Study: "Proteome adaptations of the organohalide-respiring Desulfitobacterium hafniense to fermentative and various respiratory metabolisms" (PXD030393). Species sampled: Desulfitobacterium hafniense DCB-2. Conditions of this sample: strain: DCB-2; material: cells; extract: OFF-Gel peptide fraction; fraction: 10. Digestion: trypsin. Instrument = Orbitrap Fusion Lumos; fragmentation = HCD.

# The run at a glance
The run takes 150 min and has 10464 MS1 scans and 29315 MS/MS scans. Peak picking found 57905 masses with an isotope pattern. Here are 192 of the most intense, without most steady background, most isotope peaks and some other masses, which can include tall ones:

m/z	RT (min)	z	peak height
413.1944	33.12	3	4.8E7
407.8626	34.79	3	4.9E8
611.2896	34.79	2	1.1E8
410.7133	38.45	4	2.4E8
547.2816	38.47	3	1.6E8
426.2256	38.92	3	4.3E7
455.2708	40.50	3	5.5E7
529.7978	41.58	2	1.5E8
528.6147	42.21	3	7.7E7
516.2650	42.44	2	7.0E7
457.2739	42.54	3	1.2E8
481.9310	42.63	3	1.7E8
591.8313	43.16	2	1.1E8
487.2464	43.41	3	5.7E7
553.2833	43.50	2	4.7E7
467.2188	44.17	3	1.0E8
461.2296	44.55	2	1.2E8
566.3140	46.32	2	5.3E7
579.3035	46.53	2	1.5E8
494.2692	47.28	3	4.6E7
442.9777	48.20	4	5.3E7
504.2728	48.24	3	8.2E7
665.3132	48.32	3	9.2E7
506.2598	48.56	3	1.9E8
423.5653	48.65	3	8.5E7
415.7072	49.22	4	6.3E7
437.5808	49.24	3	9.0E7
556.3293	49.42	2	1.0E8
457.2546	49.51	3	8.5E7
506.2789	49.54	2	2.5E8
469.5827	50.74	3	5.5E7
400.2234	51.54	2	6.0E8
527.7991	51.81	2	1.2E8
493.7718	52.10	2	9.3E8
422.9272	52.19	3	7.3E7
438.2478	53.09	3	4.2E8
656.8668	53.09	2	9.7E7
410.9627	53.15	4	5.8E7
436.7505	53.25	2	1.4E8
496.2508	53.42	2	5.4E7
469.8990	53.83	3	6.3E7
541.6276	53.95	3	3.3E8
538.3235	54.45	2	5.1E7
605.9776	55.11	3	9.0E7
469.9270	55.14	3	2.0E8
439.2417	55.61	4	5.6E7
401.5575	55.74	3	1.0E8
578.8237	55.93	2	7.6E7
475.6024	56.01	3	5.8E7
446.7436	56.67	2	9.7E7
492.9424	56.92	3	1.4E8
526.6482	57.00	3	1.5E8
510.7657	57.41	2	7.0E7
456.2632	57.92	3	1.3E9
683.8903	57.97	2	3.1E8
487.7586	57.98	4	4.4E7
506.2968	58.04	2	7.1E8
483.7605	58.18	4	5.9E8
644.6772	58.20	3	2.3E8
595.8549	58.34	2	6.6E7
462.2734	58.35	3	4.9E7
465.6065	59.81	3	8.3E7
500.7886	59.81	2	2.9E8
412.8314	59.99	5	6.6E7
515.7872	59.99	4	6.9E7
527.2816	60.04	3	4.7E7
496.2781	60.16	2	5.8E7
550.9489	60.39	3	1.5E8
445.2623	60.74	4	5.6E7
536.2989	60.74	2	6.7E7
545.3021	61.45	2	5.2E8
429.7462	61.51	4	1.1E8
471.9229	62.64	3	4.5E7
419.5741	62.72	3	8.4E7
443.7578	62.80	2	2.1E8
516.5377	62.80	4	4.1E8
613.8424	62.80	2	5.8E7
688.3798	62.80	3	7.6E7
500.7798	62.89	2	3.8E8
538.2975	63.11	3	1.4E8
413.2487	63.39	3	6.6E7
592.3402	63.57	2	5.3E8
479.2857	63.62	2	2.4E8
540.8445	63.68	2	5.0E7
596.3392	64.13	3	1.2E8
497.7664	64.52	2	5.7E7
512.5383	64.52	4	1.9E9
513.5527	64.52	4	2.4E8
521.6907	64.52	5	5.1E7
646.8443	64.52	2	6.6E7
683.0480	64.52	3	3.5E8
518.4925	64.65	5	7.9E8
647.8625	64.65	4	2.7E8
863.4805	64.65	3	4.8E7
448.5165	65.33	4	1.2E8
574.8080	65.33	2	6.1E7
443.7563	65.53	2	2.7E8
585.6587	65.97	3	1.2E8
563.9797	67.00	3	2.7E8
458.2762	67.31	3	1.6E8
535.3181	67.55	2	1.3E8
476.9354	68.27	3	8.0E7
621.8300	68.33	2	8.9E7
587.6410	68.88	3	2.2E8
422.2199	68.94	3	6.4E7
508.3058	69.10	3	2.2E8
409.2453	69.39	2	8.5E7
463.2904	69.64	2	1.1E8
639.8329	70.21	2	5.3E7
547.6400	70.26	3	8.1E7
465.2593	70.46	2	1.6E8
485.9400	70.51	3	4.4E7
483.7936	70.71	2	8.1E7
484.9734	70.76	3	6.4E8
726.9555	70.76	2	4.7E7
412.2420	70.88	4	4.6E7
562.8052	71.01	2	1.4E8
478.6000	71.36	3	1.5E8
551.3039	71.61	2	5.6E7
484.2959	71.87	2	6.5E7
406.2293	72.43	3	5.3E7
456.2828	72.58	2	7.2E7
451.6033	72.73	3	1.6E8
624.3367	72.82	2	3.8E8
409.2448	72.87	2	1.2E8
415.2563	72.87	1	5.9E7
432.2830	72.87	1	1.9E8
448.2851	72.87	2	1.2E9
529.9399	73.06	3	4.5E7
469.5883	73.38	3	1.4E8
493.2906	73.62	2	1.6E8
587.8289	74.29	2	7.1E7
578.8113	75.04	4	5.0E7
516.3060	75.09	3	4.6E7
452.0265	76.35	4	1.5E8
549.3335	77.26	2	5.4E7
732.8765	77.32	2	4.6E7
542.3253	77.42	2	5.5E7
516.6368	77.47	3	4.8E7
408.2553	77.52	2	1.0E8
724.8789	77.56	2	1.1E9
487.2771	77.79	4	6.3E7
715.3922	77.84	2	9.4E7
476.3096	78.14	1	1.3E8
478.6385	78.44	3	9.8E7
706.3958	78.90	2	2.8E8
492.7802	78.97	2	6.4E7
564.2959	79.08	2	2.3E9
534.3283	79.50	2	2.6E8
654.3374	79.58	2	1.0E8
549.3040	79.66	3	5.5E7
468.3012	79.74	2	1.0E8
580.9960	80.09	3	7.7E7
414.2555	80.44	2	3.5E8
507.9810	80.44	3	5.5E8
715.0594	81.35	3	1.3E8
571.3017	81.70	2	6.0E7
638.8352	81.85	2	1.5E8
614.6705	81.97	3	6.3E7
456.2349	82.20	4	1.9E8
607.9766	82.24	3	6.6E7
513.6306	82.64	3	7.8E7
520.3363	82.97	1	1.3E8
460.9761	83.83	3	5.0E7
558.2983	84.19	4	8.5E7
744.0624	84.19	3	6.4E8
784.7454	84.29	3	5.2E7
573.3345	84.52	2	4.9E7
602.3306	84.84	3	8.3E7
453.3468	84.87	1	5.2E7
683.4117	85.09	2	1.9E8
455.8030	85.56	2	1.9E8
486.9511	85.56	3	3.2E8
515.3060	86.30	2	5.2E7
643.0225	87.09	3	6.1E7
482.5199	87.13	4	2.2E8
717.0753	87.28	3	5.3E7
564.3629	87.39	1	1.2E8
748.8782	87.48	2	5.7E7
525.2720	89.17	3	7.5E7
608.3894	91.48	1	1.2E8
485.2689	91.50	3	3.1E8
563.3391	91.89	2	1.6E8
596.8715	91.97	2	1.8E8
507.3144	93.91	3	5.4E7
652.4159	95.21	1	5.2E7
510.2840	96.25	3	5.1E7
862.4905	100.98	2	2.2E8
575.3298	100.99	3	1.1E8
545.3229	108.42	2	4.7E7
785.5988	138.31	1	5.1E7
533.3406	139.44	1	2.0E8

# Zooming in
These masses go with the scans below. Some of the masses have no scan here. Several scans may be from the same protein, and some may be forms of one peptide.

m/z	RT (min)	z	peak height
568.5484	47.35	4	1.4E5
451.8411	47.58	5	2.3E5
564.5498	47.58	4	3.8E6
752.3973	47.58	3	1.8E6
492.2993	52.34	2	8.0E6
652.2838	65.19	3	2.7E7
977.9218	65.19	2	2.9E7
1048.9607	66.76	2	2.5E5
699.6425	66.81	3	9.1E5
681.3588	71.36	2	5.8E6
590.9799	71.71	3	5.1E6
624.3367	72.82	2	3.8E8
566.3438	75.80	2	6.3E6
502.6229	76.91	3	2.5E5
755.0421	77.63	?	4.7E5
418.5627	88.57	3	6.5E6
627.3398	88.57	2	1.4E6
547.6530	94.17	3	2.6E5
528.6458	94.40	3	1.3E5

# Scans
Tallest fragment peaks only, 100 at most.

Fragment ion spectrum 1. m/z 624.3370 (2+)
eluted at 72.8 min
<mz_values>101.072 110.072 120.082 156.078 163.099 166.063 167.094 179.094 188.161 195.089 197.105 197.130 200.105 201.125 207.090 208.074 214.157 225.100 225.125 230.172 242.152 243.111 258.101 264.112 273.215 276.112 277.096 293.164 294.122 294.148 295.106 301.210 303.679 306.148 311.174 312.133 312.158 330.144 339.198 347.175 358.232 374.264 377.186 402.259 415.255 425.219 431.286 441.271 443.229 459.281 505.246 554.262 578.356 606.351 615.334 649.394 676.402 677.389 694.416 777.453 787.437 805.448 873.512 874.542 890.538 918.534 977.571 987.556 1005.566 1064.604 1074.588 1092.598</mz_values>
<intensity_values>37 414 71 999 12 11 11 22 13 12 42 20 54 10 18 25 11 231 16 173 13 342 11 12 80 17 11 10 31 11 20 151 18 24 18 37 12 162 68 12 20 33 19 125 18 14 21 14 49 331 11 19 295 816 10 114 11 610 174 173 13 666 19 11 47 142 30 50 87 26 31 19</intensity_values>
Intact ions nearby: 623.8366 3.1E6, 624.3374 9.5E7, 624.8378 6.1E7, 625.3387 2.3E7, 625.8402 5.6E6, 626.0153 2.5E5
What each peak is: y_1 (156.078), y_2 (243.111), y_3 (330.144), y_4 (443.229), b_1 (301.210), b_2 (402.259), b_3 (459.281), b_4 (606.351), b_5 (677.389), b_6 (805.448), b_7 (918.534), b_8 (1005.566), b_9 (1092.598), y_2-H2O (225.100), y_3-H2O (312.133), y_4-H2O (425.219), y_5-NH3 (554.262), b_3-H2O (441.271), b_6-H2O (787.437), b_8-H2O (987.556), b_9-H2O (1074.588), a_1 (273.215), a_2 (374.264), a_3 (431.286), a_4 (578.356), a_5 (649.394), a_6 (777.453), a_7 (890.538), a_8 (977.571), a_9 (1064.604), p-H2O++ (615.334), internal-AQ (200.105), internal-LS (201.125), internal-QL-CO (214.157), internal-QL (242.152), internal-TGF (306.148), internal-FAQ (347.175), internal-TGFA (377.186), Q immonium (101.072), H immonium (110.072), F immonium (120.082), tag ion (230.172)
Likeliest peptide: [TMT6plex]-ATGFAQLSSH - confident, 99%
Source protein: Pyruvate:ferredoxin oxidoreductase (Dhaf_0054, B8FY18)

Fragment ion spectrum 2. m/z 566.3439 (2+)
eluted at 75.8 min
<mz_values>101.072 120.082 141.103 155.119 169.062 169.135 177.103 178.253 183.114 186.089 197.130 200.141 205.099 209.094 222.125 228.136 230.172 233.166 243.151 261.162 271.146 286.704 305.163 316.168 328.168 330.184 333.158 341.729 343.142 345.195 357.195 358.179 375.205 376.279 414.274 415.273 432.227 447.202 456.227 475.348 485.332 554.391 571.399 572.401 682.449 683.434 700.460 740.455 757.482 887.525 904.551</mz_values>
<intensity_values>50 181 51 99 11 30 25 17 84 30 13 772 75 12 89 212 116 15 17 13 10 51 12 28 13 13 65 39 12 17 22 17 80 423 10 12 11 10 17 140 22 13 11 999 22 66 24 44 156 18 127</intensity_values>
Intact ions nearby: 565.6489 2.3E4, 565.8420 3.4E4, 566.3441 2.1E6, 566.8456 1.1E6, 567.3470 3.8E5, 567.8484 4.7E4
What each peak is: y_1 (376.279), y_2 (475.348), y_3 (572.401), y_4 (700.460), y_5 (757.482), y_6 (904.551), b_2 (228.136), b_3 (375.205), b_4 (432.227), y_3-H2O (554.391), y_4-H2O (682.449), y_4-NH3 (683.434), y_5-NH3 (740.455), y_6-NH3 (887.525), b_3-H2O (357.195), b_3-NH3 (358.179), a_2 (200.141), internal-PV-CO (169.135), internal-FG-CO (177.103), internal-GQ (186.089), internal-PV (197.130), internal-FG (205.099), internal-IF-CO (233.166), internal-IF (261.162), internal-FGQ (333.158), Q immonium (101.072), F immonium (120.082), tag ion (230.172)
Likeliest peptide: NIFGQPVK[TMT6plex] - confident, 99%
Source protein: Pyruvate:ferredoxin oxidoreductase (Dhaf_0054, B8FY18)

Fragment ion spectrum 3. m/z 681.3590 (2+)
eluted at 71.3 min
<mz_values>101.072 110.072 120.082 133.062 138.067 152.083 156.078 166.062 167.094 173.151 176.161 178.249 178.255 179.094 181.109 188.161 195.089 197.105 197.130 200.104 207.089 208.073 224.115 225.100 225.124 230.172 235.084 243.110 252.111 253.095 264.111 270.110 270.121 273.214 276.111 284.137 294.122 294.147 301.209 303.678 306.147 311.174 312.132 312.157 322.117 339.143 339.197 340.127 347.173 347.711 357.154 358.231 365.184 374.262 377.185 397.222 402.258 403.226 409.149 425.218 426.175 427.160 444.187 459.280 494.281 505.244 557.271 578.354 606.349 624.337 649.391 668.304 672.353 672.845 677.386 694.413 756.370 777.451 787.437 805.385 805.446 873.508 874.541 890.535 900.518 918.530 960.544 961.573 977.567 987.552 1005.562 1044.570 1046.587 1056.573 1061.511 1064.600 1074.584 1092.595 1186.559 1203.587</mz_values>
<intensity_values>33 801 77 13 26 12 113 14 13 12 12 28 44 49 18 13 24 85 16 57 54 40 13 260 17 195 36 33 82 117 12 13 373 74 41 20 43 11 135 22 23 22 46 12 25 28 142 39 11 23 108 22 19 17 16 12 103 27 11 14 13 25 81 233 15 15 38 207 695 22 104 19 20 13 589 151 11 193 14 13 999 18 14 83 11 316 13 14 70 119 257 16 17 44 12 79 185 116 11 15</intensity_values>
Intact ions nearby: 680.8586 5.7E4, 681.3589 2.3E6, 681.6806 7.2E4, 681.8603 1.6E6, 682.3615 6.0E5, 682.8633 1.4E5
Against scan 1, this peptide measures about 114.04 Da heavier. Shared peaks include scan 1's b_2, b_3, b_4, b_5, b_6, b_7, b_8 and b_9. Shifted by that mass: scan 1's y_1 to 270.121 (y_2 here), y_2 to 357.154 (y_3 here), y_3 to 444.187 (y_4 here), y_4 to 557.271 (y_5 here).
What each peak is: y_1 (133.062), y_2 (270.121), y_3 (357.154), y_4 (444.187), y_5 (557.271), y_7 (756.370), y_10 (1061.511), b_1 (301.209), b_2 (402.258), b_3 (459.280), b_4 (606.349), b_5 (677.386), b_6 (805.446), b_7 (918.530), b_8 (1005.562), b_9 (1092.595), y_2-H2O (252.111), y_2-NH3 (253.095), y_3-H2O (339.143), y_3-NH3 (340.127), y_4-H2O (426.175), y_4-NH3 (427.160), y_6-NH3 (668.304), b_6-H2O (787.437), b_7-H2O (900.518), b_8-H2O (987.552), b_9-H2O (1074.584), a_1 (273.214), a_2 (374.262), a_4 (578.354), a_5 (649.391), a_6 (777.451), a_7 (890.535), a_8 (977.567), a_9 (1064.600), p-H2O++ (672.353), p-NH3++ (672.845), internal-SH-CO (197.105), internal-AQ (200.104), internal-SH-H2O (207.089), internal-SH (225.100), internal-SSH-H2O (294.122), internal-TGF (306.147), internal-SSH (312.132), internal-FAQ (347.173), internal-TGFA (377.185), internal-LSSH (425.218), Q immonium (101.072), H immonium (110.072), F immonium (120.082), tag ion (230.172)
Likeliest peptide: [TMT6plex]-ATGFAQLSSHN - confident, 99%
Source protein: Pyruvate:ferredoxin oxidoreductase (Dhaf_0054, B8FY18)

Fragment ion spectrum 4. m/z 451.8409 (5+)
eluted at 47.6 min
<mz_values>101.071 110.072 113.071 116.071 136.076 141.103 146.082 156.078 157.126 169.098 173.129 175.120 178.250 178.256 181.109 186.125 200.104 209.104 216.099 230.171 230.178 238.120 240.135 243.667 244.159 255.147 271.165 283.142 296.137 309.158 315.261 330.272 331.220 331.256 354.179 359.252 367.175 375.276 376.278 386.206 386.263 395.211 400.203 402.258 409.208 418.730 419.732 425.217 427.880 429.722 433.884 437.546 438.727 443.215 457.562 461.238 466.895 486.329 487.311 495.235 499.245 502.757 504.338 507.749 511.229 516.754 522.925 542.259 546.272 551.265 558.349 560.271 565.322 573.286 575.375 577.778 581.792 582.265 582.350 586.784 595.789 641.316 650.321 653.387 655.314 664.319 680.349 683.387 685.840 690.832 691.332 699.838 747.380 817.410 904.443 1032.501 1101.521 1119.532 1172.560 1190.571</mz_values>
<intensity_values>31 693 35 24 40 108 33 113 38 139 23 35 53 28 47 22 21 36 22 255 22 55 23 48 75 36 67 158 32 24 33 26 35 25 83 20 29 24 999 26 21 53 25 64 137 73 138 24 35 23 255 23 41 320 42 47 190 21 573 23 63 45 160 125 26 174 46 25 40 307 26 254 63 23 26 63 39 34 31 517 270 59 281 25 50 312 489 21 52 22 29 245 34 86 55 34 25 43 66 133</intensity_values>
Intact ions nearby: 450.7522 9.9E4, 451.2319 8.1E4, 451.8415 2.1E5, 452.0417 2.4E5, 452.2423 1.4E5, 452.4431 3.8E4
What each peak is: y_1 (376.278), y_2 (504.338), y_3 (575.375), b_1 (331.220), b_2 (402.258), b_3 (565.322), b_4 (680.349), b_5 (817.410), b_5++ (409.208), b_6 (904.443), b_7 (1032.501), b_7++ (516.754), b_8 (1119.532), b_8++ (560.271), b_9 (1190.571), b_9++ (595.789), b_10++ (664.319), b_10+++ (443.215), b_11++ (699.838), b_11+++ (466.895), b_12+++ (499.245), b_13+++ (522.925), y_1-NH3 (359.252), y_2-H2O (486.329), y_2-NH3 (487.311), y_2-NH3++ (244.159), y_3-NH3 (558.349), b_5-H2O++ (400.203), b_7-H2O++ (507.749), b_8-H2O (1101.521), b_8-H2O++ (551.265), b_9-H2O (1172.560), b_9-H2O++ (586.784), b_10-H2O++ (655.314), b_11-H2O++ (690.832), internal-AP-CO (141.103), internal-AP (169.098), internal-AH-CO (181.109), internal-AQ (200.104), internal-AH (209.104), internal-SQ (216.099), internal-APA (240.135), internal-PAN (283.142), internal-SAH (296.137), internal-APAN (354.179), internal-SAHA (367.175), Q immonium (101.071), H immonium (110.072), Y immonium (136.076), tag ion (230.171), b_11-H2O++ isotope (691.332)
Likeliest peptide: [TMT6plex]-TAYDHSQSAHAPANAQK[TMT6plex] - confident, 99%
Source protein: Tail fiber protein (Dhaf_4815, B8FZ58)

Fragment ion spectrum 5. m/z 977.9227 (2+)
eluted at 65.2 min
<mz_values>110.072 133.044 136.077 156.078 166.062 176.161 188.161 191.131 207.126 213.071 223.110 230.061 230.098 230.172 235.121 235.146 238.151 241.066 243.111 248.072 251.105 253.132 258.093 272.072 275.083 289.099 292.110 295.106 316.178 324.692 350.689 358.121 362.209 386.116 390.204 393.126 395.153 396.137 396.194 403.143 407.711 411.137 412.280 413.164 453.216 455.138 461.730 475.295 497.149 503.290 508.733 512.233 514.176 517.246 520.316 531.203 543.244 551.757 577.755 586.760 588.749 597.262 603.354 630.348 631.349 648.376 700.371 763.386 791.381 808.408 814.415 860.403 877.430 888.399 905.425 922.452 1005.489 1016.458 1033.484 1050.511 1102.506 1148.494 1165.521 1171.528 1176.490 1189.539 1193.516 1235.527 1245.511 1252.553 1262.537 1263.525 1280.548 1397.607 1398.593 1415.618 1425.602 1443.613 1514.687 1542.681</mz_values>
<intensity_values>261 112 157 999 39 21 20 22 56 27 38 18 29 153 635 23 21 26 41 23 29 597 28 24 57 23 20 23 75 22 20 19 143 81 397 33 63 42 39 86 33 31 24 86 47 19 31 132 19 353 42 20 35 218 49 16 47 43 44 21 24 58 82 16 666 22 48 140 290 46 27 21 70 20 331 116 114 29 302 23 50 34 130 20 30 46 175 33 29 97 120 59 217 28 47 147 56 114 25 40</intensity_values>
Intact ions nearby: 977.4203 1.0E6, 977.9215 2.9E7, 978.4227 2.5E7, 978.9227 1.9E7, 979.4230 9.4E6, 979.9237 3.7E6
What each peak is: y_1 (156.078), y_2 (253.132), y_3 (413.164), y_4 (512.233), b_1 (390.204), b_2 (503.290), b_3 (631.349), b_4 (791.381), b_5 (905.425), b_6 (1033.484), b_7 (1193.516), b_8 (1280.548), b_9 (1443.613), b_10 (1542.681), y_2-H2O (235.121), y_3-H2O (395.153), b_5-NH3 (888.399), b_6-NH3 (1016.458), b_7-NH3 (1176.490), b_8-H2O (1262.537), b_8-NH3 (1263.525), b_9-H2O (1425.602), a_1 (362.209), a_2 (475.295), a_3 (603.354), a_4 (763.386), a_5 (877.430), a_6 (1005.489), a_7 (1165.521), a_8 (1252.553), a_9 (1415.618), a_10 (1514.687), internal-SY-CO (223.110), internal-C[Carbamidomethyl]S-H2O (230.061), internal-C[Carbamidomethyl]P-CO (230.098), internal-NQ (243.111), internal-C[Carbamidomethyl]S (248.072), internal-SY (251.105), internal-C[Carbamidomethyl]P (258.093), internal-C[Carbamidomethyl]N (275.083), internal-QC[Carbamidomethyl] (289.099), internal-C[Carbamidomethyl]SY-H2O (393.126), internal-QC[Carbamidomethyl]N (403.143), internal-C[Carbamidomethyl]SY (411.137), internal-QC[Carbamidomethyl]NQ (531.203), H immonium (110.072), C(cam) immonium (133.044), Y immonium (136.077), tag ion (230.172)
Likeliest peptide: [TMT6plex]-C[Carbamidomethyl]IQC[Carbamidomethyl]NQC[Carbamidomethyl]SYVC[Carbamidomethyl]PH - confident, 99%
Source protein: Pyruvate:ferredoxin oxidoreductase (Dhaf_0054, B8FY18)

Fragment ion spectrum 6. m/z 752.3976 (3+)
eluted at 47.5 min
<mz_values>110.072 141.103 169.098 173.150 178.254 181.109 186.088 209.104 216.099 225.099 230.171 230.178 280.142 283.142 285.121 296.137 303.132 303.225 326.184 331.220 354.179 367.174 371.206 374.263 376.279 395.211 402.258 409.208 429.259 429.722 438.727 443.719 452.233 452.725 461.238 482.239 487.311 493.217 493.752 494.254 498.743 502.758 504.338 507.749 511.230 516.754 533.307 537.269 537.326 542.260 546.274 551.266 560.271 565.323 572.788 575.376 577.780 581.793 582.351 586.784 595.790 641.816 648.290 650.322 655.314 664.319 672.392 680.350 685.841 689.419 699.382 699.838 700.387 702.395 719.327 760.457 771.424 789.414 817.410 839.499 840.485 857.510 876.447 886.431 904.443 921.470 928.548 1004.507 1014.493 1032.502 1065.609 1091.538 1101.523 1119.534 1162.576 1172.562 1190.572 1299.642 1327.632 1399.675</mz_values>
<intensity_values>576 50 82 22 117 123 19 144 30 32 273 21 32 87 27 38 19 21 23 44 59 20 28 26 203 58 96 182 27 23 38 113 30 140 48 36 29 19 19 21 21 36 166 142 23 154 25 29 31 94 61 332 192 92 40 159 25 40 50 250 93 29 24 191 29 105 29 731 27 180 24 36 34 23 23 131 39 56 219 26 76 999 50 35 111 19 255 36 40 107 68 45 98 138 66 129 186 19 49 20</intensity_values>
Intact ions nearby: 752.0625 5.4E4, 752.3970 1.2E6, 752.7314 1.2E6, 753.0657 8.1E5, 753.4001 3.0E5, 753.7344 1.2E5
The same neutral mass as scan 4, at another charge and at about the same time. Recurring here: that scan's b_8++, b_9, b_9++, b_10++, b_11++, y_1, y_2 and y_3.
What each peak is: y_1 (376.279), y_2 (504.338), y_3 (575.376), y_4 (689.419), y_5 (760.457), y_6 (857.510), y_6++ (429.259), y_7 (928.548), y_8 (1065.609), y_8++ (533.307), b_1 (331.220), b_2 (402.258), b_3 (565.323), b_4 (680.350), b_5 (817.410), b_5++ (409.208), b_6 (904.443), b_6++ (452.725), b_7 (1032.502), b_7++ (516.754), b_8 (1119.534), b_8++ (560.271), b_9 (1190.572), b_9++ (595.790), b_10 (1327.632), b_10++ (664.319), b_11++ (699.838), y_2-NH3 (487.311), y_4-NH3 (672.392), y_6-NH3 (840.485), b_6-H2O (886.431), b_6-H2O++ (443.719), b_7-H2O (1014.493), b_7-H2O++ (507.749), b_8-H2O (1101.523), b_8-H2O++ (551.266), b_9-H2O (1172.562), b_9-H2O++ (586.784), b_10-H2O++ (655.314), a_1 (303.225), a_2 (374.263), a_3 (537.326), a_5 (789.414), a_6 (876.447), a_7 (1004.507), a_8 (1091.538), a_9 (1162.576), a_10 (1299.642), internal-AP-CO (141.103), internal-AP (169.098), internal-AH-CO (181.109), internal-AN (186.088), internal-AH (209.104), internal-SQ (216.099), internal-HS (225.099), internal-AHA (280.142), internal-PAN (283.142), internal-SQS-H2O (285.121), internal-SAH (296.137), internal-SQS (303.132), internal-APAN (354.179), internal-SAHA (367.174), internal-PANAQ (482.239), H immonium (110.072), tag ion (230.171)
Likeliest peptide: [TMT6plex]-TAYDHSQSAHAPANAQK[TMT6plex] - confident, 99%
Source protein: Tail fiber protein (Dhaf_4815, B8FZ58)

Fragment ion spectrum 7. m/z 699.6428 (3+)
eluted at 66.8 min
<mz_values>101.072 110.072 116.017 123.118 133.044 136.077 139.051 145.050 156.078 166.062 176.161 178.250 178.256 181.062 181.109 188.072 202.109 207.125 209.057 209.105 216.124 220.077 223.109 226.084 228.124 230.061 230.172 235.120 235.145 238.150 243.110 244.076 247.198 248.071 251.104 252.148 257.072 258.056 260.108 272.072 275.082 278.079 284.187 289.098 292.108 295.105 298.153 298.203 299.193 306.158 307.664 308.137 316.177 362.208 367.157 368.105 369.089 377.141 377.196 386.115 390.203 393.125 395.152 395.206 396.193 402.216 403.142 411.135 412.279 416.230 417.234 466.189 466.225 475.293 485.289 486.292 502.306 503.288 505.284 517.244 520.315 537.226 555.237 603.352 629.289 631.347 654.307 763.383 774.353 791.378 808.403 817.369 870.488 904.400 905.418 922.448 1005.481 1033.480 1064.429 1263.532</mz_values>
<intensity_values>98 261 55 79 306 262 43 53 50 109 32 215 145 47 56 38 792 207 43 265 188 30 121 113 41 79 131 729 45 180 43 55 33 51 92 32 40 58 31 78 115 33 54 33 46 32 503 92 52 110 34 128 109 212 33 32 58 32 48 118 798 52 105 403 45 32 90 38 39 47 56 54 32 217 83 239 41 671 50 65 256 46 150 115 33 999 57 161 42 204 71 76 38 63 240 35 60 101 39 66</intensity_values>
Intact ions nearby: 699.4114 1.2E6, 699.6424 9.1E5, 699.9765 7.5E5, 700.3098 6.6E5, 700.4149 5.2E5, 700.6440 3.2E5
Against scan 5, the neutral mass is about 142.08 Da heavier. Recurring here: scan 5's b_1, b_2, b_3, b_4, b_5 and b_6. Moved by the same mass: scan 5's y_1 to 298.153 (y_3 here), y_2 to 395.206 (y_4 here), y_3 to 555.237 (y_5 here), y_4 to 654.307 (y_6 here).
What each peak is: y_3 (298.153), y_4 (395.206), y_5 (555.237), y_6 (654.307), y_7 (817.369), y_8 (904.400), y_9 (1064.429), b_1 (390.203), b_2 (503.288), b_3 (631.347), b_4 (791.378), b_5 (905.418), b_6 (1033.480), y_4-H2O (377.196), b_4-NH3 (774.353), a_1 (362.208), a_2 (475.293), a_3 (603.352), a_4 (763.383), a_6 (1005.481), internal-HA-CO (181.109), internal-PH-CO (207.125), internal-HA (209.105), internal-C[Carbamidomethyl]S-CO (220.077), internal-SY-CO (223.109), internal-C[Carbamidomethyl]S-H2O (230.061), internal-PH (235.120), internal-NQ (243.110), internal-C[Carbamidomethyl]S (248.071), internal-SY (251.104), internal-VC[Carbamidomethyl] (260.108), internal-C[Carbamidomethyl]N (275.082), internal-QC[Carbamidomethyl] (289.098), internal-PHA (306.158), internal-C[Carbamidomethyl]SY-H2O (393.125), internal-C[Carbamidomethyl]PH (395.152), internal-QC[Carbamidomethyl]N (403.142), internal-C[Carbamidomethyl]SY (411.135), internal-C[Carbamidomethyl]PHA (466.189), Q immonium (101.072), H immonium (110.072), C(cam) immonium (133.044), Y immonium (136.077), tag ion (230.172)
Likeliest peptide: [TMT6plex]-C[Carbamidomethyl]IQC[Carbamidomethyl]NQC[Carbamidomethyl]SYVC[Carbamidomethyl]PHAA - confident, 99%
Source protein: Pyruvate:ferredoxin oxidoreductase (Dhaf_0054, B8FY18)

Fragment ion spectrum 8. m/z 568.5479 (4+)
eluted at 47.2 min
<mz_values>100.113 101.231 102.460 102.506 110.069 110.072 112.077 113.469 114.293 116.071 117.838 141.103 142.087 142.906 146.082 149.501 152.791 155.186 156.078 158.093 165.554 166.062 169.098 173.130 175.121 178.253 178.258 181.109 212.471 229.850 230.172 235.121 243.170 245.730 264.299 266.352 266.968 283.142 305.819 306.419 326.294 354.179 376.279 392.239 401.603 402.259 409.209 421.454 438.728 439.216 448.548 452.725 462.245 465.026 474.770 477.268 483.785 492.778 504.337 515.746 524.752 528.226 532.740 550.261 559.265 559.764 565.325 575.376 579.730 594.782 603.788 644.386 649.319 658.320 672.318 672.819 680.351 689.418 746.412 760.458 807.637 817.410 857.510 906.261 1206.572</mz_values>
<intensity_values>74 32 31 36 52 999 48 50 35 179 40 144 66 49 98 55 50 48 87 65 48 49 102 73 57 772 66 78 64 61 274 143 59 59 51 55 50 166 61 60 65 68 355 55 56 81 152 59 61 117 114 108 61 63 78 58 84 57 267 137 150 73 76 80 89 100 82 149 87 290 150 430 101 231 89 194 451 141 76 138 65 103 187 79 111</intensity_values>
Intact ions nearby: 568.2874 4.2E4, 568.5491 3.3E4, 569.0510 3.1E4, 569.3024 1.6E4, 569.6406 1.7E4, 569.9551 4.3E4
What each peak is: none
Likeliest peptide: unassigned

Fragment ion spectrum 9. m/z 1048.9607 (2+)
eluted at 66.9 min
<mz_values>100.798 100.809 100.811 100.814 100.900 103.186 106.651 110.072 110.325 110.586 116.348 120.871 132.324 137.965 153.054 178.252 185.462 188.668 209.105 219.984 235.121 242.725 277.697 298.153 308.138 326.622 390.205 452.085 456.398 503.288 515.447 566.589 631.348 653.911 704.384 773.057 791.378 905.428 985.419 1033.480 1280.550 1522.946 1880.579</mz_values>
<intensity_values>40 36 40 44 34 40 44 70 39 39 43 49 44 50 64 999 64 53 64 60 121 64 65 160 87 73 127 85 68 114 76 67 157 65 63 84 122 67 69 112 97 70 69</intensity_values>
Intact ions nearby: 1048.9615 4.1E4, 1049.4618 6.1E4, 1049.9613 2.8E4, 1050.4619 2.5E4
The same neutral mass as scan 7, in a different charge state and at about the same time. The peaks in common include that scan's b_1, b_2, b_3, b_4, b_5, b_6 and y_3.
What each peak is: y_3 (298.153), b_1 (390.205), b_2 (503.288), b_3 (631.348), b_4 (791.378), b_5 (905.428), b_6 (1033.480), b_8 (1280.550), H immonium (110.072)
Likeliest peptide: [TMT6plex]-C[Carbamidomethyl]IQC[Carbamidomethyl]NQC[Carbamidomethyl]SYVC[Carbamidomethyl]PHAA - confident, 99%
Source protein: Pyruvate:ferredoxin oxidoreductase (Dhaf_0054, B8FY18)

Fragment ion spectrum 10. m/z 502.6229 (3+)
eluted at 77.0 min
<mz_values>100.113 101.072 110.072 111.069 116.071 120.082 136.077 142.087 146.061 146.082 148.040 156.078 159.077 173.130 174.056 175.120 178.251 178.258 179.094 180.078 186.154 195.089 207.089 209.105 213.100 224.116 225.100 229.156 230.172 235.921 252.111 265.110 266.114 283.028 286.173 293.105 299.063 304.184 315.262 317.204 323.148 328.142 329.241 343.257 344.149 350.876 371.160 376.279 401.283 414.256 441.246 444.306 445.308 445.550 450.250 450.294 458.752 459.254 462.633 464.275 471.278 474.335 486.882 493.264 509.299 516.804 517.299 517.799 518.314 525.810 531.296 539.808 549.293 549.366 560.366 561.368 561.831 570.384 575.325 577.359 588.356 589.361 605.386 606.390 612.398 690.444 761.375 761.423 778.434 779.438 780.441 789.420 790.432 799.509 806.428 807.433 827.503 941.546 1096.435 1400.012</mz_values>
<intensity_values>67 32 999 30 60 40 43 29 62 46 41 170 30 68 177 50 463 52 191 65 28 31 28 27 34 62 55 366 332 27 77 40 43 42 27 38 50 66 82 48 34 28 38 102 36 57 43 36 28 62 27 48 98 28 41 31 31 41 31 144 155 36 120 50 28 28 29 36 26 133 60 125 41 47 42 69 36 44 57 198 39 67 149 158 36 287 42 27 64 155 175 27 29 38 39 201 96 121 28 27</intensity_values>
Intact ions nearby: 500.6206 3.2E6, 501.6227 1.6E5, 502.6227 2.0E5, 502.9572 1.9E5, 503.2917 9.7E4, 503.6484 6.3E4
What each peak is: y_2 (229.156), b_1 (317.204), b_2 (464.275), b_3 (577.359), b_4 (690.444), b_5 (827.503), b_5++ (414.256), b_6 (941.546), b_6++ (471.278), b_7++ (539.808), b_8++ (575.325), b_7-NH3++ (531.296), a_3 (549.366), a_5 (799.509), internal-NHA (323.148), Q immonium (101.072), H immonium (110.072), F immonium (120.082), tag ion (230.172)
Likeliest peptide: [TMT6plex]-SFILHNHAQPL - confident, 99%
Source protein: Transcriptional regulator, AraC family (Dhaf_4320, B8FUQ5)

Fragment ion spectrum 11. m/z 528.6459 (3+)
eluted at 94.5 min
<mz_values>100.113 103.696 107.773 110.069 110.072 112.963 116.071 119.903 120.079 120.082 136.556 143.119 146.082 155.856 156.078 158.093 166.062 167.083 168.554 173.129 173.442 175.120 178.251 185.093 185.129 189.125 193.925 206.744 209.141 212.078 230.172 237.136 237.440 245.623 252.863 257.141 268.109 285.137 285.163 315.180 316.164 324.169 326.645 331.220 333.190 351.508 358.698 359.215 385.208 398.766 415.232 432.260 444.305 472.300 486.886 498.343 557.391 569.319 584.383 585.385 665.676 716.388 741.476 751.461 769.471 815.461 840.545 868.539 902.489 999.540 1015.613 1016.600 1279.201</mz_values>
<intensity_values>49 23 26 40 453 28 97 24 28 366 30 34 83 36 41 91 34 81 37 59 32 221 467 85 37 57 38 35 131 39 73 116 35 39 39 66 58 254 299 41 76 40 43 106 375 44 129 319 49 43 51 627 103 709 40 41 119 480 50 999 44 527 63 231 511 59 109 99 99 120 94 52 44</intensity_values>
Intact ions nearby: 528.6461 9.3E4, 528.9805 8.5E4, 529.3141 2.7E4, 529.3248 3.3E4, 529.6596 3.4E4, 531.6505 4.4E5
What each peak is: y_1 (175.120), y_3 (333.190), y_4 (432.260), y_5 (569.319), y_5++ (285.163), y_6 (716.388), y_6++ (358.698), y_7 (815.461), y_8 (902.489), y_9 (999.540), b_1 (359.215), b_2 (472.300), b_3 (585.385), b_5 (769.471), b_6 (868.539), b_7 (1015.613), y_1-NH3 (158.093), y_3-H2O (315.180), y_3-NH3 (316.164), y_4-NH3 (415.232), b_5-H2O (751.461), a_1 (331.220), a_2 (444.305), a_3 (557.391), a_5 (741.476), a_6 (840.545), internal-PS-H2O (167.083), internal-PS (185.093), internal-HV-CO (209.141), internal-HV (237.136), internal-FH-CO (257.141), internal-FH (285.137), internal-HVS (324.169), H immonium (110.072), F immonium (120.082), tag ion (230.172)
Likeliest peptide: [TMT6plex]-ELLPSVFHVSAR - confident, 99%
Source protein: Pyruvate:ferredoxin oxidoreductase (Dhaf_0054, B8FY18)

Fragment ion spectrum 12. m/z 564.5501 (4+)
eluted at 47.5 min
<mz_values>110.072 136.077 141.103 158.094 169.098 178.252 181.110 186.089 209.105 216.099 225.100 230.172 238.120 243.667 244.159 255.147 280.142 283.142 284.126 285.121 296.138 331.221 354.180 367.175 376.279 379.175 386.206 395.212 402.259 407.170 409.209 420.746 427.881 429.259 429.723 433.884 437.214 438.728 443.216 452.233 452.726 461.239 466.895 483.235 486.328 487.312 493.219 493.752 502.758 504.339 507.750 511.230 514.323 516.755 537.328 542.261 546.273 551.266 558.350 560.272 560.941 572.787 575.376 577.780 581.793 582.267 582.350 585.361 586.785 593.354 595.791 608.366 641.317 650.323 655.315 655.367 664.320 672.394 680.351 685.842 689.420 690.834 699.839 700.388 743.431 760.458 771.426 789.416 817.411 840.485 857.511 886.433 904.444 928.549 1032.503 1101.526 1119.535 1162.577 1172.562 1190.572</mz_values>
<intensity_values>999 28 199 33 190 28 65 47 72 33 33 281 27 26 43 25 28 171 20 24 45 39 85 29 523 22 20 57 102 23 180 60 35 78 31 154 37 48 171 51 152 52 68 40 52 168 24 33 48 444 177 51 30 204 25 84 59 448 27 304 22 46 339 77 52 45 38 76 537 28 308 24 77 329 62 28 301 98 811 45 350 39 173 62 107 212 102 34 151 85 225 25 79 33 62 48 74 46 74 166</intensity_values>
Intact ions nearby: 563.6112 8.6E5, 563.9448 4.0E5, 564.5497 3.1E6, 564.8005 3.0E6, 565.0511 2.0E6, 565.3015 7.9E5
Same neutral mass as scan 6, in a different charge state and at about the same time. Recurring here: that scan's y_1, y_2, y_3, y_4, y_5, y_6, y_6++ and y_7.
What each peak is: y_1 (376.279), y_2 (504.339), y_3 (575.376), y_4 (689.420), y_5 (760.458), y_6 (857.511), y_6++ (429.259), y_7 (928.549), b_1 (331.221), b_2 (402.259), b_4 (680.351), b_5 (817.411), b_5++ (409.209), b_6 (904.444), b_6++ (452.726), b_7 (1032.503), b_7++ (516.755), b_8 (1119.535), b_8++ (560.272), b_9 (1190.572), b_9++ (595.791), b_10++ (664.320), b_10+++ (443.216), b_11++ (699.839), b_11+++ (466.895), b_14+++ (560.941), y_2-H2O (486.328), y_2-NH3 (487.312), y_2-NH3++ (244.159), y_3-NH3 (558.350), y_4-NH3 (672.394), y_5-NH3 (743.431), y_6-NH3 (840.485), y_6-NH3++ (420.746), b_6-H2O (886.433), b_7-H2O++ (507.750), b_8-H2O (1101.526), b_8-H2O++ (551.266), b_9-H2O (1172.562), b_9-H2O++ (586.785), b_10-H2O++ (655.315), b_11-H2O++ (690.834), a_3 (537.328), a_5 (789.416), a_9 (1162.577), internal-AP-CO (141.103), internal-AN-CO (158.094), internal-AP (169.098), internal-AH-CO (181.110), internal-AN (186.089), internal-AH (209.105), internal-SQ (216.099), internal-HS (225.100), internal-AHA (280.142), internal-PAN (283.142), internal-SAH (296.138), internal-APAN (354.180), internal-SAHA (367.175), H immonium (110.072), Y immonium (136.077), tag ion (230.172)
Likeliest peptide: [TMT6plex]-TAYDHSQSAHAPANAQK[TMT6plex] - confident, 99%
Source protein: Tail fiber protein (Dhaf_4815, B8FZ58)

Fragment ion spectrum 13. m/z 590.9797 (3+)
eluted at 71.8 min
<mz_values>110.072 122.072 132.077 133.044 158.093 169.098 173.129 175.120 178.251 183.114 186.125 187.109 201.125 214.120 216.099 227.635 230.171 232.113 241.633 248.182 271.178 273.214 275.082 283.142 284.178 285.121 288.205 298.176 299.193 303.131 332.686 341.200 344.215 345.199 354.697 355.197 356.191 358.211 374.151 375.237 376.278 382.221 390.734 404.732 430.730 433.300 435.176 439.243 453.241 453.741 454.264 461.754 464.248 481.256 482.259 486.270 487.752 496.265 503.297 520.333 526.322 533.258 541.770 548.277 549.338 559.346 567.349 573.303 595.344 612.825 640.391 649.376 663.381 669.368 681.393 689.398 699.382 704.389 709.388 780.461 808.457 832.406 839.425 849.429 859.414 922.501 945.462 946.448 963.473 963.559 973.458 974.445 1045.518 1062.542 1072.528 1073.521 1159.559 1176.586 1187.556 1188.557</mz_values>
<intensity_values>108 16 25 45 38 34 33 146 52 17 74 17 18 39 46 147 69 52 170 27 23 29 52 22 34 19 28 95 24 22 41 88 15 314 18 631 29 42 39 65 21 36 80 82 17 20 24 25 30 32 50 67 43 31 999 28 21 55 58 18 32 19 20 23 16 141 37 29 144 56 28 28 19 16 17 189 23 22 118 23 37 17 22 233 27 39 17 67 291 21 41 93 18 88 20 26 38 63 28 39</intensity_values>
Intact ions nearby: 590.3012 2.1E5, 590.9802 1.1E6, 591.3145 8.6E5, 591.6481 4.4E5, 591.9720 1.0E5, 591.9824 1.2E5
What each peak is: y_1 (175.120), y_2 (288.205), y_3 (375.237), y_4 (503.297), y_6 (689.398), y_7 (849.429), y_8 (963.473), y_9 (1062.542), y_10 (1176.586), b_1 (345.199), b_2 (482.259), b_2++ (241.633), b_3 (595.344), b_3++ (298.176), b_4 (709.388), b_4++ (355.197), b_5 (808.457), b_5++ (404.732), b_6 (922.501), b_6++ (461.754), b_7++ (541.770), y_1-NH3 (158.093), y_2-NH3 (271.178), y_3-NH3 (358.211), y_4-NH3 (486.270), y_5-NH3 (573.303), y_7-NH3 (832.406), y_8-H2O (945.462), y_8-NH3 (946.448), y_9-NH3 (1045.518), y_10-NH3 (1159.559), b_2-H2O (464.248), b_6-NH3++ (453.241), b_7-NH3++ (533.258), a_2 (454.264), a_3 (567.349), a_4 (681.393), a_5 (780.461), internal-VS-H2O (169.098), internal-SL-CO (173.129), internal-SL-H2O (183.114), internal-NV-CO (186.125), internal-VS (187.109), internal-SL (201.125), internal-NV (214.120), internal-SQ (216.099), internal-NC[Carbamidomethyl] (275.082), internal-SQS-H2O (285.121), internal-SQS (303.131), internal-VNC[Carbamidomethyl] (374.151), H immonium (110.072), C(cam) immonium (133.044), tag ion (230.171), b_6-NH3++ isotope (453.741)
Likeliest peptide: [TMT6plex]-N[Deamidated]HINVNC[Carbamidomethyl]VSQSLR - confident, 99%
Source protein: aspartate kinase (Dhaf_3243, B8G1K9)

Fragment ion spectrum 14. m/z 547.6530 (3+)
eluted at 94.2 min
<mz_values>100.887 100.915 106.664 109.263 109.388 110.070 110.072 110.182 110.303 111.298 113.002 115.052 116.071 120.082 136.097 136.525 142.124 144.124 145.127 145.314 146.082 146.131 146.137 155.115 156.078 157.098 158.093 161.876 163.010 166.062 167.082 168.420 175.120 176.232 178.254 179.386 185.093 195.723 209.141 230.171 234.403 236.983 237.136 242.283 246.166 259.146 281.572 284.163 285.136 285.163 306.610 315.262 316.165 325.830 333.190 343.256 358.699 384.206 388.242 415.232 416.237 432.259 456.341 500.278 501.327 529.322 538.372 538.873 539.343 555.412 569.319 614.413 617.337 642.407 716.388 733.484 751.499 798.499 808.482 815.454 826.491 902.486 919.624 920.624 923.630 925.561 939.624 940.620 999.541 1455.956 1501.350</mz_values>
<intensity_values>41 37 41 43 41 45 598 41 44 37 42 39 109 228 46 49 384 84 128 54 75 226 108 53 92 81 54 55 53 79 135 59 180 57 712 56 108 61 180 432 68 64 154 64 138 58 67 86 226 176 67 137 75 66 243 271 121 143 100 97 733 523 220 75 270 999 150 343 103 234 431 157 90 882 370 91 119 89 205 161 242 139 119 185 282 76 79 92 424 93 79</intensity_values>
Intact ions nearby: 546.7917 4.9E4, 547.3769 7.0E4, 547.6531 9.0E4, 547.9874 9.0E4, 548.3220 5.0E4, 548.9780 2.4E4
Against scan 11, the neutral mass is about 57.02 Da heavier. Recurring here: that scan's y_4, y_5, y_5++, y_6, y_6++, y_7, y_8 and y_9. Shifted by that mass: that scan's b_1 to 416.237 (b_2 here), b_2 to 529.322 (b_3 here), b_3 to 642.407 (b_4 here), b_5 to 826.491 (b_6 here), b_6 to 925.561 (b_7 here).
What each peak is: y_1 (175.120), y_3 (333.190), y_4 (432.259), y_5 (569.319), y_5++ (285.163), y_6 (716.388), y_6++ (358.699), y_7 (815.454), y_8 (902.486), y_9 (999.541), y_9++ (500.278), b_2 (416.237), b_3 (529.322), b_4 (642.407), b_6 (826.491), b_7 (925.561), y_1-NH3 (158.093), y_3-NH3 (316.165), y_4-NH3 (415.232), b_6-H2O (808.482), a_2 (388.242), a_3 (501.327), a_4 (614.413), a_6 (798.499), internal-PS-CO (157.098), internal-PS-H2O (167.082), internal-PS (185.093), internal-HV-CO (209.141), internal-HV (237.136), internal-PSV (284.163), internal-FH (285.136), internal-VFH (384.206), H immonium (110.072), F immonium (120.082), tag ion (230.171)
Likeliest peptide: [TMT6plex]-GELLPSVFHVSAR - confident, 99%
Source protein: Pyruvate:ferredoxin oxidoreductase (Dhaf_0054, B8FY18)

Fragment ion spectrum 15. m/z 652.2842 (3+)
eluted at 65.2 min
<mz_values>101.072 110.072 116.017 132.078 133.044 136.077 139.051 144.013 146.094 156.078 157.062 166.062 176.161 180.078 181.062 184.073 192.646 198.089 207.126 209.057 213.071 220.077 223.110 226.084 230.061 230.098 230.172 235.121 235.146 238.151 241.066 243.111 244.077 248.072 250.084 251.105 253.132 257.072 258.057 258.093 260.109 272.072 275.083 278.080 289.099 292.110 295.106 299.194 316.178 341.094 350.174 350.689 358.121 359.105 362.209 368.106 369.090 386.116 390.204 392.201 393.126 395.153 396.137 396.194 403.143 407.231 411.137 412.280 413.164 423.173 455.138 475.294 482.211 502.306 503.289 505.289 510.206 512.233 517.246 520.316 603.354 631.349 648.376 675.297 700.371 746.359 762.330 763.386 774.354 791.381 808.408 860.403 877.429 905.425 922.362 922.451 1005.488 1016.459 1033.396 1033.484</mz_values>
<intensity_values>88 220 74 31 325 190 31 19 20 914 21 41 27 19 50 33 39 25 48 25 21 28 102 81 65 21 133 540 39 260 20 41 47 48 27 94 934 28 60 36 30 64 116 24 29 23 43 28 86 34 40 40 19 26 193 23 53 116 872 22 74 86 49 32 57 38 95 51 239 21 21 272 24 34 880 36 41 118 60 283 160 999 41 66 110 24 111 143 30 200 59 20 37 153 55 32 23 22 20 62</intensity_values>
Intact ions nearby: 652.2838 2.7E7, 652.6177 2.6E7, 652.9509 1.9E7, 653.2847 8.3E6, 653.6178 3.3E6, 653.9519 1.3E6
The same neutral mass as scan 5, at another charge and at about the same time. Shared peaks include scan 5's b_3, b_4, b_5, b_6, y_1, y_2, y_3 and y_4.
What each peak is: y_1 (156.078), y_2 (253.132), y_3 (413.164), y_4 (512.233), y_5 (675.297), y_6 (762.330), y_7 (922.362), b_1 (390.204), b_2 (503.289), b_3 (631.349), b_4 (791.381), b_5 (905.425), b_6 (1033.484), y_2-H2O (235.121), y_3-H2O (395.153), y_8-NH3 (1033.396), b_4-NH3 (774.354), b_6-NH3 (1016.459), a_1 (362.209), a_2 (475.294), a_3 (603.354), a_4 (763.386), a_5 (877.429), a_6 (1005.488), internal-C[Carbamidomethyl]S-CO (220.077), internal-SY-CO (223.110), internal-C[Carbamidomethyl]S-H2O (230.061), internal-C[Carbamidomethyl]P-CO (230.098), internal-NQ (243.111), internal-C[Carbamidomethyl]S (248.072), internal-SY (251.105), internal-C[Carbamidomethyl]P (258.093), internal-VC[Carbamidomethyl] (260.109), internal-C[Carbamidomethyl]N (275.083), internal-QC[Carbamidomethyl] (289.099), internal-SYV (350.174), internal-C[Carbamidomethyl]SY-H2O (393.126), internal-QC[Carbamidomethyl]N (403.143), internal-C[Carbamidomethyl]SY (411.137), internal-YVC[Carbamidomethyl] (423.173), internal-C[Carbamidomethyl]SYV (510.206), Q immonium (101.072), H immonium (110.072), C(cam) immonium (133.044), Y immonium (136.077), tag ion (230.172)
Likeliest peptide: [TMT6plex]-C[Carbamidomethyl]IQC[Carbamidomethyl]NQC[Carbamidomethyl]SYVC[Carbamidomethyl]PH - confident, 99%
Source protein: Pyruvate:ferredoxin oxidoreductase (Dhaf_0054, B8FY18)

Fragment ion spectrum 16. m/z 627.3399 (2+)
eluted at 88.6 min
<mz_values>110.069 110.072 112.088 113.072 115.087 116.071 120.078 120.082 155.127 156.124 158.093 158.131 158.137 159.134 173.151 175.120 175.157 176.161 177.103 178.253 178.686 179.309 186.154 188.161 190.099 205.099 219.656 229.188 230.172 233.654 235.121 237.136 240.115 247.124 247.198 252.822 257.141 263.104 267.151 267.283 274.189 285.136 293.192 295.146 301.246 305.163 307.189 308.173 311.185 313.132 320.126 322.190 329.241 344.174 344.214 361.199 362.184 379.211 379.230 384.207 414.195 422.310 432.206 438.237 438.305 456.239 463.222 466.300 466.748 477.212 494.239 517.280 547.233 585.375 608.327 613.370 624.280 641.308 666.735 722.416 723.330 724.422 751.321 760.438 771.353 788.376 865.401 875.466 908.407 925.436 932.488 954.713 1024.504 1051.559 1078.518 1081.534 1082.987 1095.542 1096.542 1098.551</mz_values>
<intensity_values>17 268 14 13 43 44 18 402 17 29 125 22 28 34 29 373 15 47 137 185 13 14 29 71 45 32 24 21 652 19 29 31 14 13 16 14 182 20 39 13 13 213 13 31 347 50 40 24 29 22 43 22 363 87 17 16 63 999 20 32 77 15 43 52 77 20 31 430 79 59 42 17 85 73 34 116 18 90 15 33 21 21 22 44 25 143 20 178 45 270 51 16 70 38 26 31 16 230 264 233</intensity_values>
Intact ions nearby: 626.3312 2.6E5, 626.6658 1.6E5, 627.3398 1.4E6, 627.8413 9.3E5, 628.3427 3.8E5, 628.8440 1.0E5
What each peak is: y_1 (175.120), y_2 (322.190), y_3 (379.211), y_4 (494.239), y_5 (641.308), y_6 (788.376), y_7 (925.436), y_7++ (463.222), b_1 (329.241), b_2 (466.300), b_3 (613.370), b_4 (760.438), b_5 (875.466), b_5++ (438.237), b_6 (932.488), b_6++ (466.748), y_1-NH3 (158.093), y_2-NH3 (305.163), y_3-H2O (361.199), y_3-NH3 (362.184), y_4-NH3 (477.212), y_5-NH3 (624.280), y_6-NH3 (771.353), y_7-NH3 (908.407), a_1 (301.246), a_2 (438.305), a_3 (585.375), internal-GF-CO (177.103), internal-GF (205.099), internal-HF-CO (257.141), internal-FD (263.104), internal-FF-CO (267.151), internal-HF (285.136), internal-FF (295.146), internal-FDG (320.126), internal-HFF (432.206), internal-HFFD (547.233), H immonium (110.072), R-NH3 immonium (112.088), F immonium (120.082), tag ion (230.172)
Likeliest peptide: [TMT6plex]-VHFFDGFR - confident, 99%
Source protein: Pyruvate:ferredoxin oxidoreductase (Dhaf_0054, B8FY18)

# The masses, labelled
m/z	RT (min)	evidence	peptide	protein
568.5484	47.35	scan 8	unknown	-
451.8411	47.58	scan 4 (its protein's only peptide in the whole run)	[TMT6plex]-TAYDHSQSAHAPANAQK[TMT6plex]	Tail fiber protein (B8FZ58) (rests on one peptide)
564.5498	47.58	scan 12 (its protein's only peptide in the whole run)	[TMT6plex]-TAYDHSQSAHAPANAQK[TMT6plex]	Tail fiber protein (B8FZ58) (rests on one peptide)
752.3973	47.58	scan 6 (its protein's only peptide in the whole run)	[TMT6plex]-TAYDHSQSAHAPANAQK[TMT6plex]	Tail fiber protein (B8FZ58) (rests on one peptide)
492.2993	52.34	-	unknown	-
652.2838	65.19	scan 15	[TMT6plex]-C[Carbamidomethyl]IQC[Carbamidomethyl]NQC[Carbamidomethyl]SYVC[Carbamidomethyl]PH	Pyruvate:ferredoxin oxidoreductase (B8FY18)
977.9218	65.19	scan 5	[TMT6plex]-C[Carbamidomethyl]IQC[Carbamidomethyl]NQC[Carbamidomethyl]SYVC[Carbamidomethyl]PH	Pyruvate:ferredoxin oxidoreductase (B8FY18)
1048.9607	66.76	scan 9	[TMT6plex]-C[Carbamidomethyl]IQC[Carbamidomethyl]NQC[Carbamidomethyl]SYVC[Carbamidomethyl]PHAA	Pyruvate:ferredoxin oxidoreductase (B8FY18)
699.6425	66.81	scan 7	[TMT6plex]-C[Carbamidomethyl]IQC[Carbamidomethyl]NQC[Carbamidomethyl]SYVC[Carbamidomethyl]PHAA	Pyruvate:ferredoxin oxidoreductase (B8FY18)
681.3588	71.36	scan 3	[TMT6plex]-ATGFAQLSSHN	Pyruvate:ferredoxin oxidoreductase (B8FY18)
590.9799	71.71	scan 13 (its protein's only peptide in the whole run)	[TMT6plex]-N[Deamidated]HINVNC[Carbamidomethyl]VSQSLR	aspartate kinase (B8G1K9) (rests on one peptide)
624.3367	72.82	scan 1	[TMT6plex]-ATGFAQLSSH	Pyruvate:ferredoxin oxidoreductase (B8FY18)
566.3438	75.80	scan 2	NIFGQPVK[TMT6plex]	Pyruvate:ferredoxin oxidoreductase (B8FY18)
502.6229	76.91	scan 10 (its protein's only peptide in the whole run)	[TMT6plex]-SFILHNHAQPL	Transcriptional regulator, AraC family (B8FUQ5) (rests on one peptide)
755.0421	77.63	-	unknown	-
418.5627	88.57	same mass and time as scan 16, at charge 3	[TMT6plex]-VHFFDGFR	Pyruvate:ferredoxin oxidoreductase (B8FY18)
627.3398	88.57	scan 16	[TMT6plex]-VHFFDGFR	Pyruvate:ferredoxin oxidoreductase (B8FY18)
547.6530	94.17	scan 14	[TMT6plex]-GELLPSVFHVSAR	Pyruvate:ferredoxin oxidoreductase (B8FY18)
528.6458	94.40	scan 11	[TMT6plex]-ELLPSVFHVSAR	Pyruvate:ferredoxin oxidoreductase (B8FY18)

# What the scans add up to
- Scans 1, 2, 3, 5, 7, 9, 11, 14, 15 and 16: 8 peptides of Pyruvate:ferredoxin oxidoreductase (Dhaf_0054, B8FY18). These scans cover residues 49-56, 101-113, 134-144, 167-174 and 691-705 of its 1176 residues.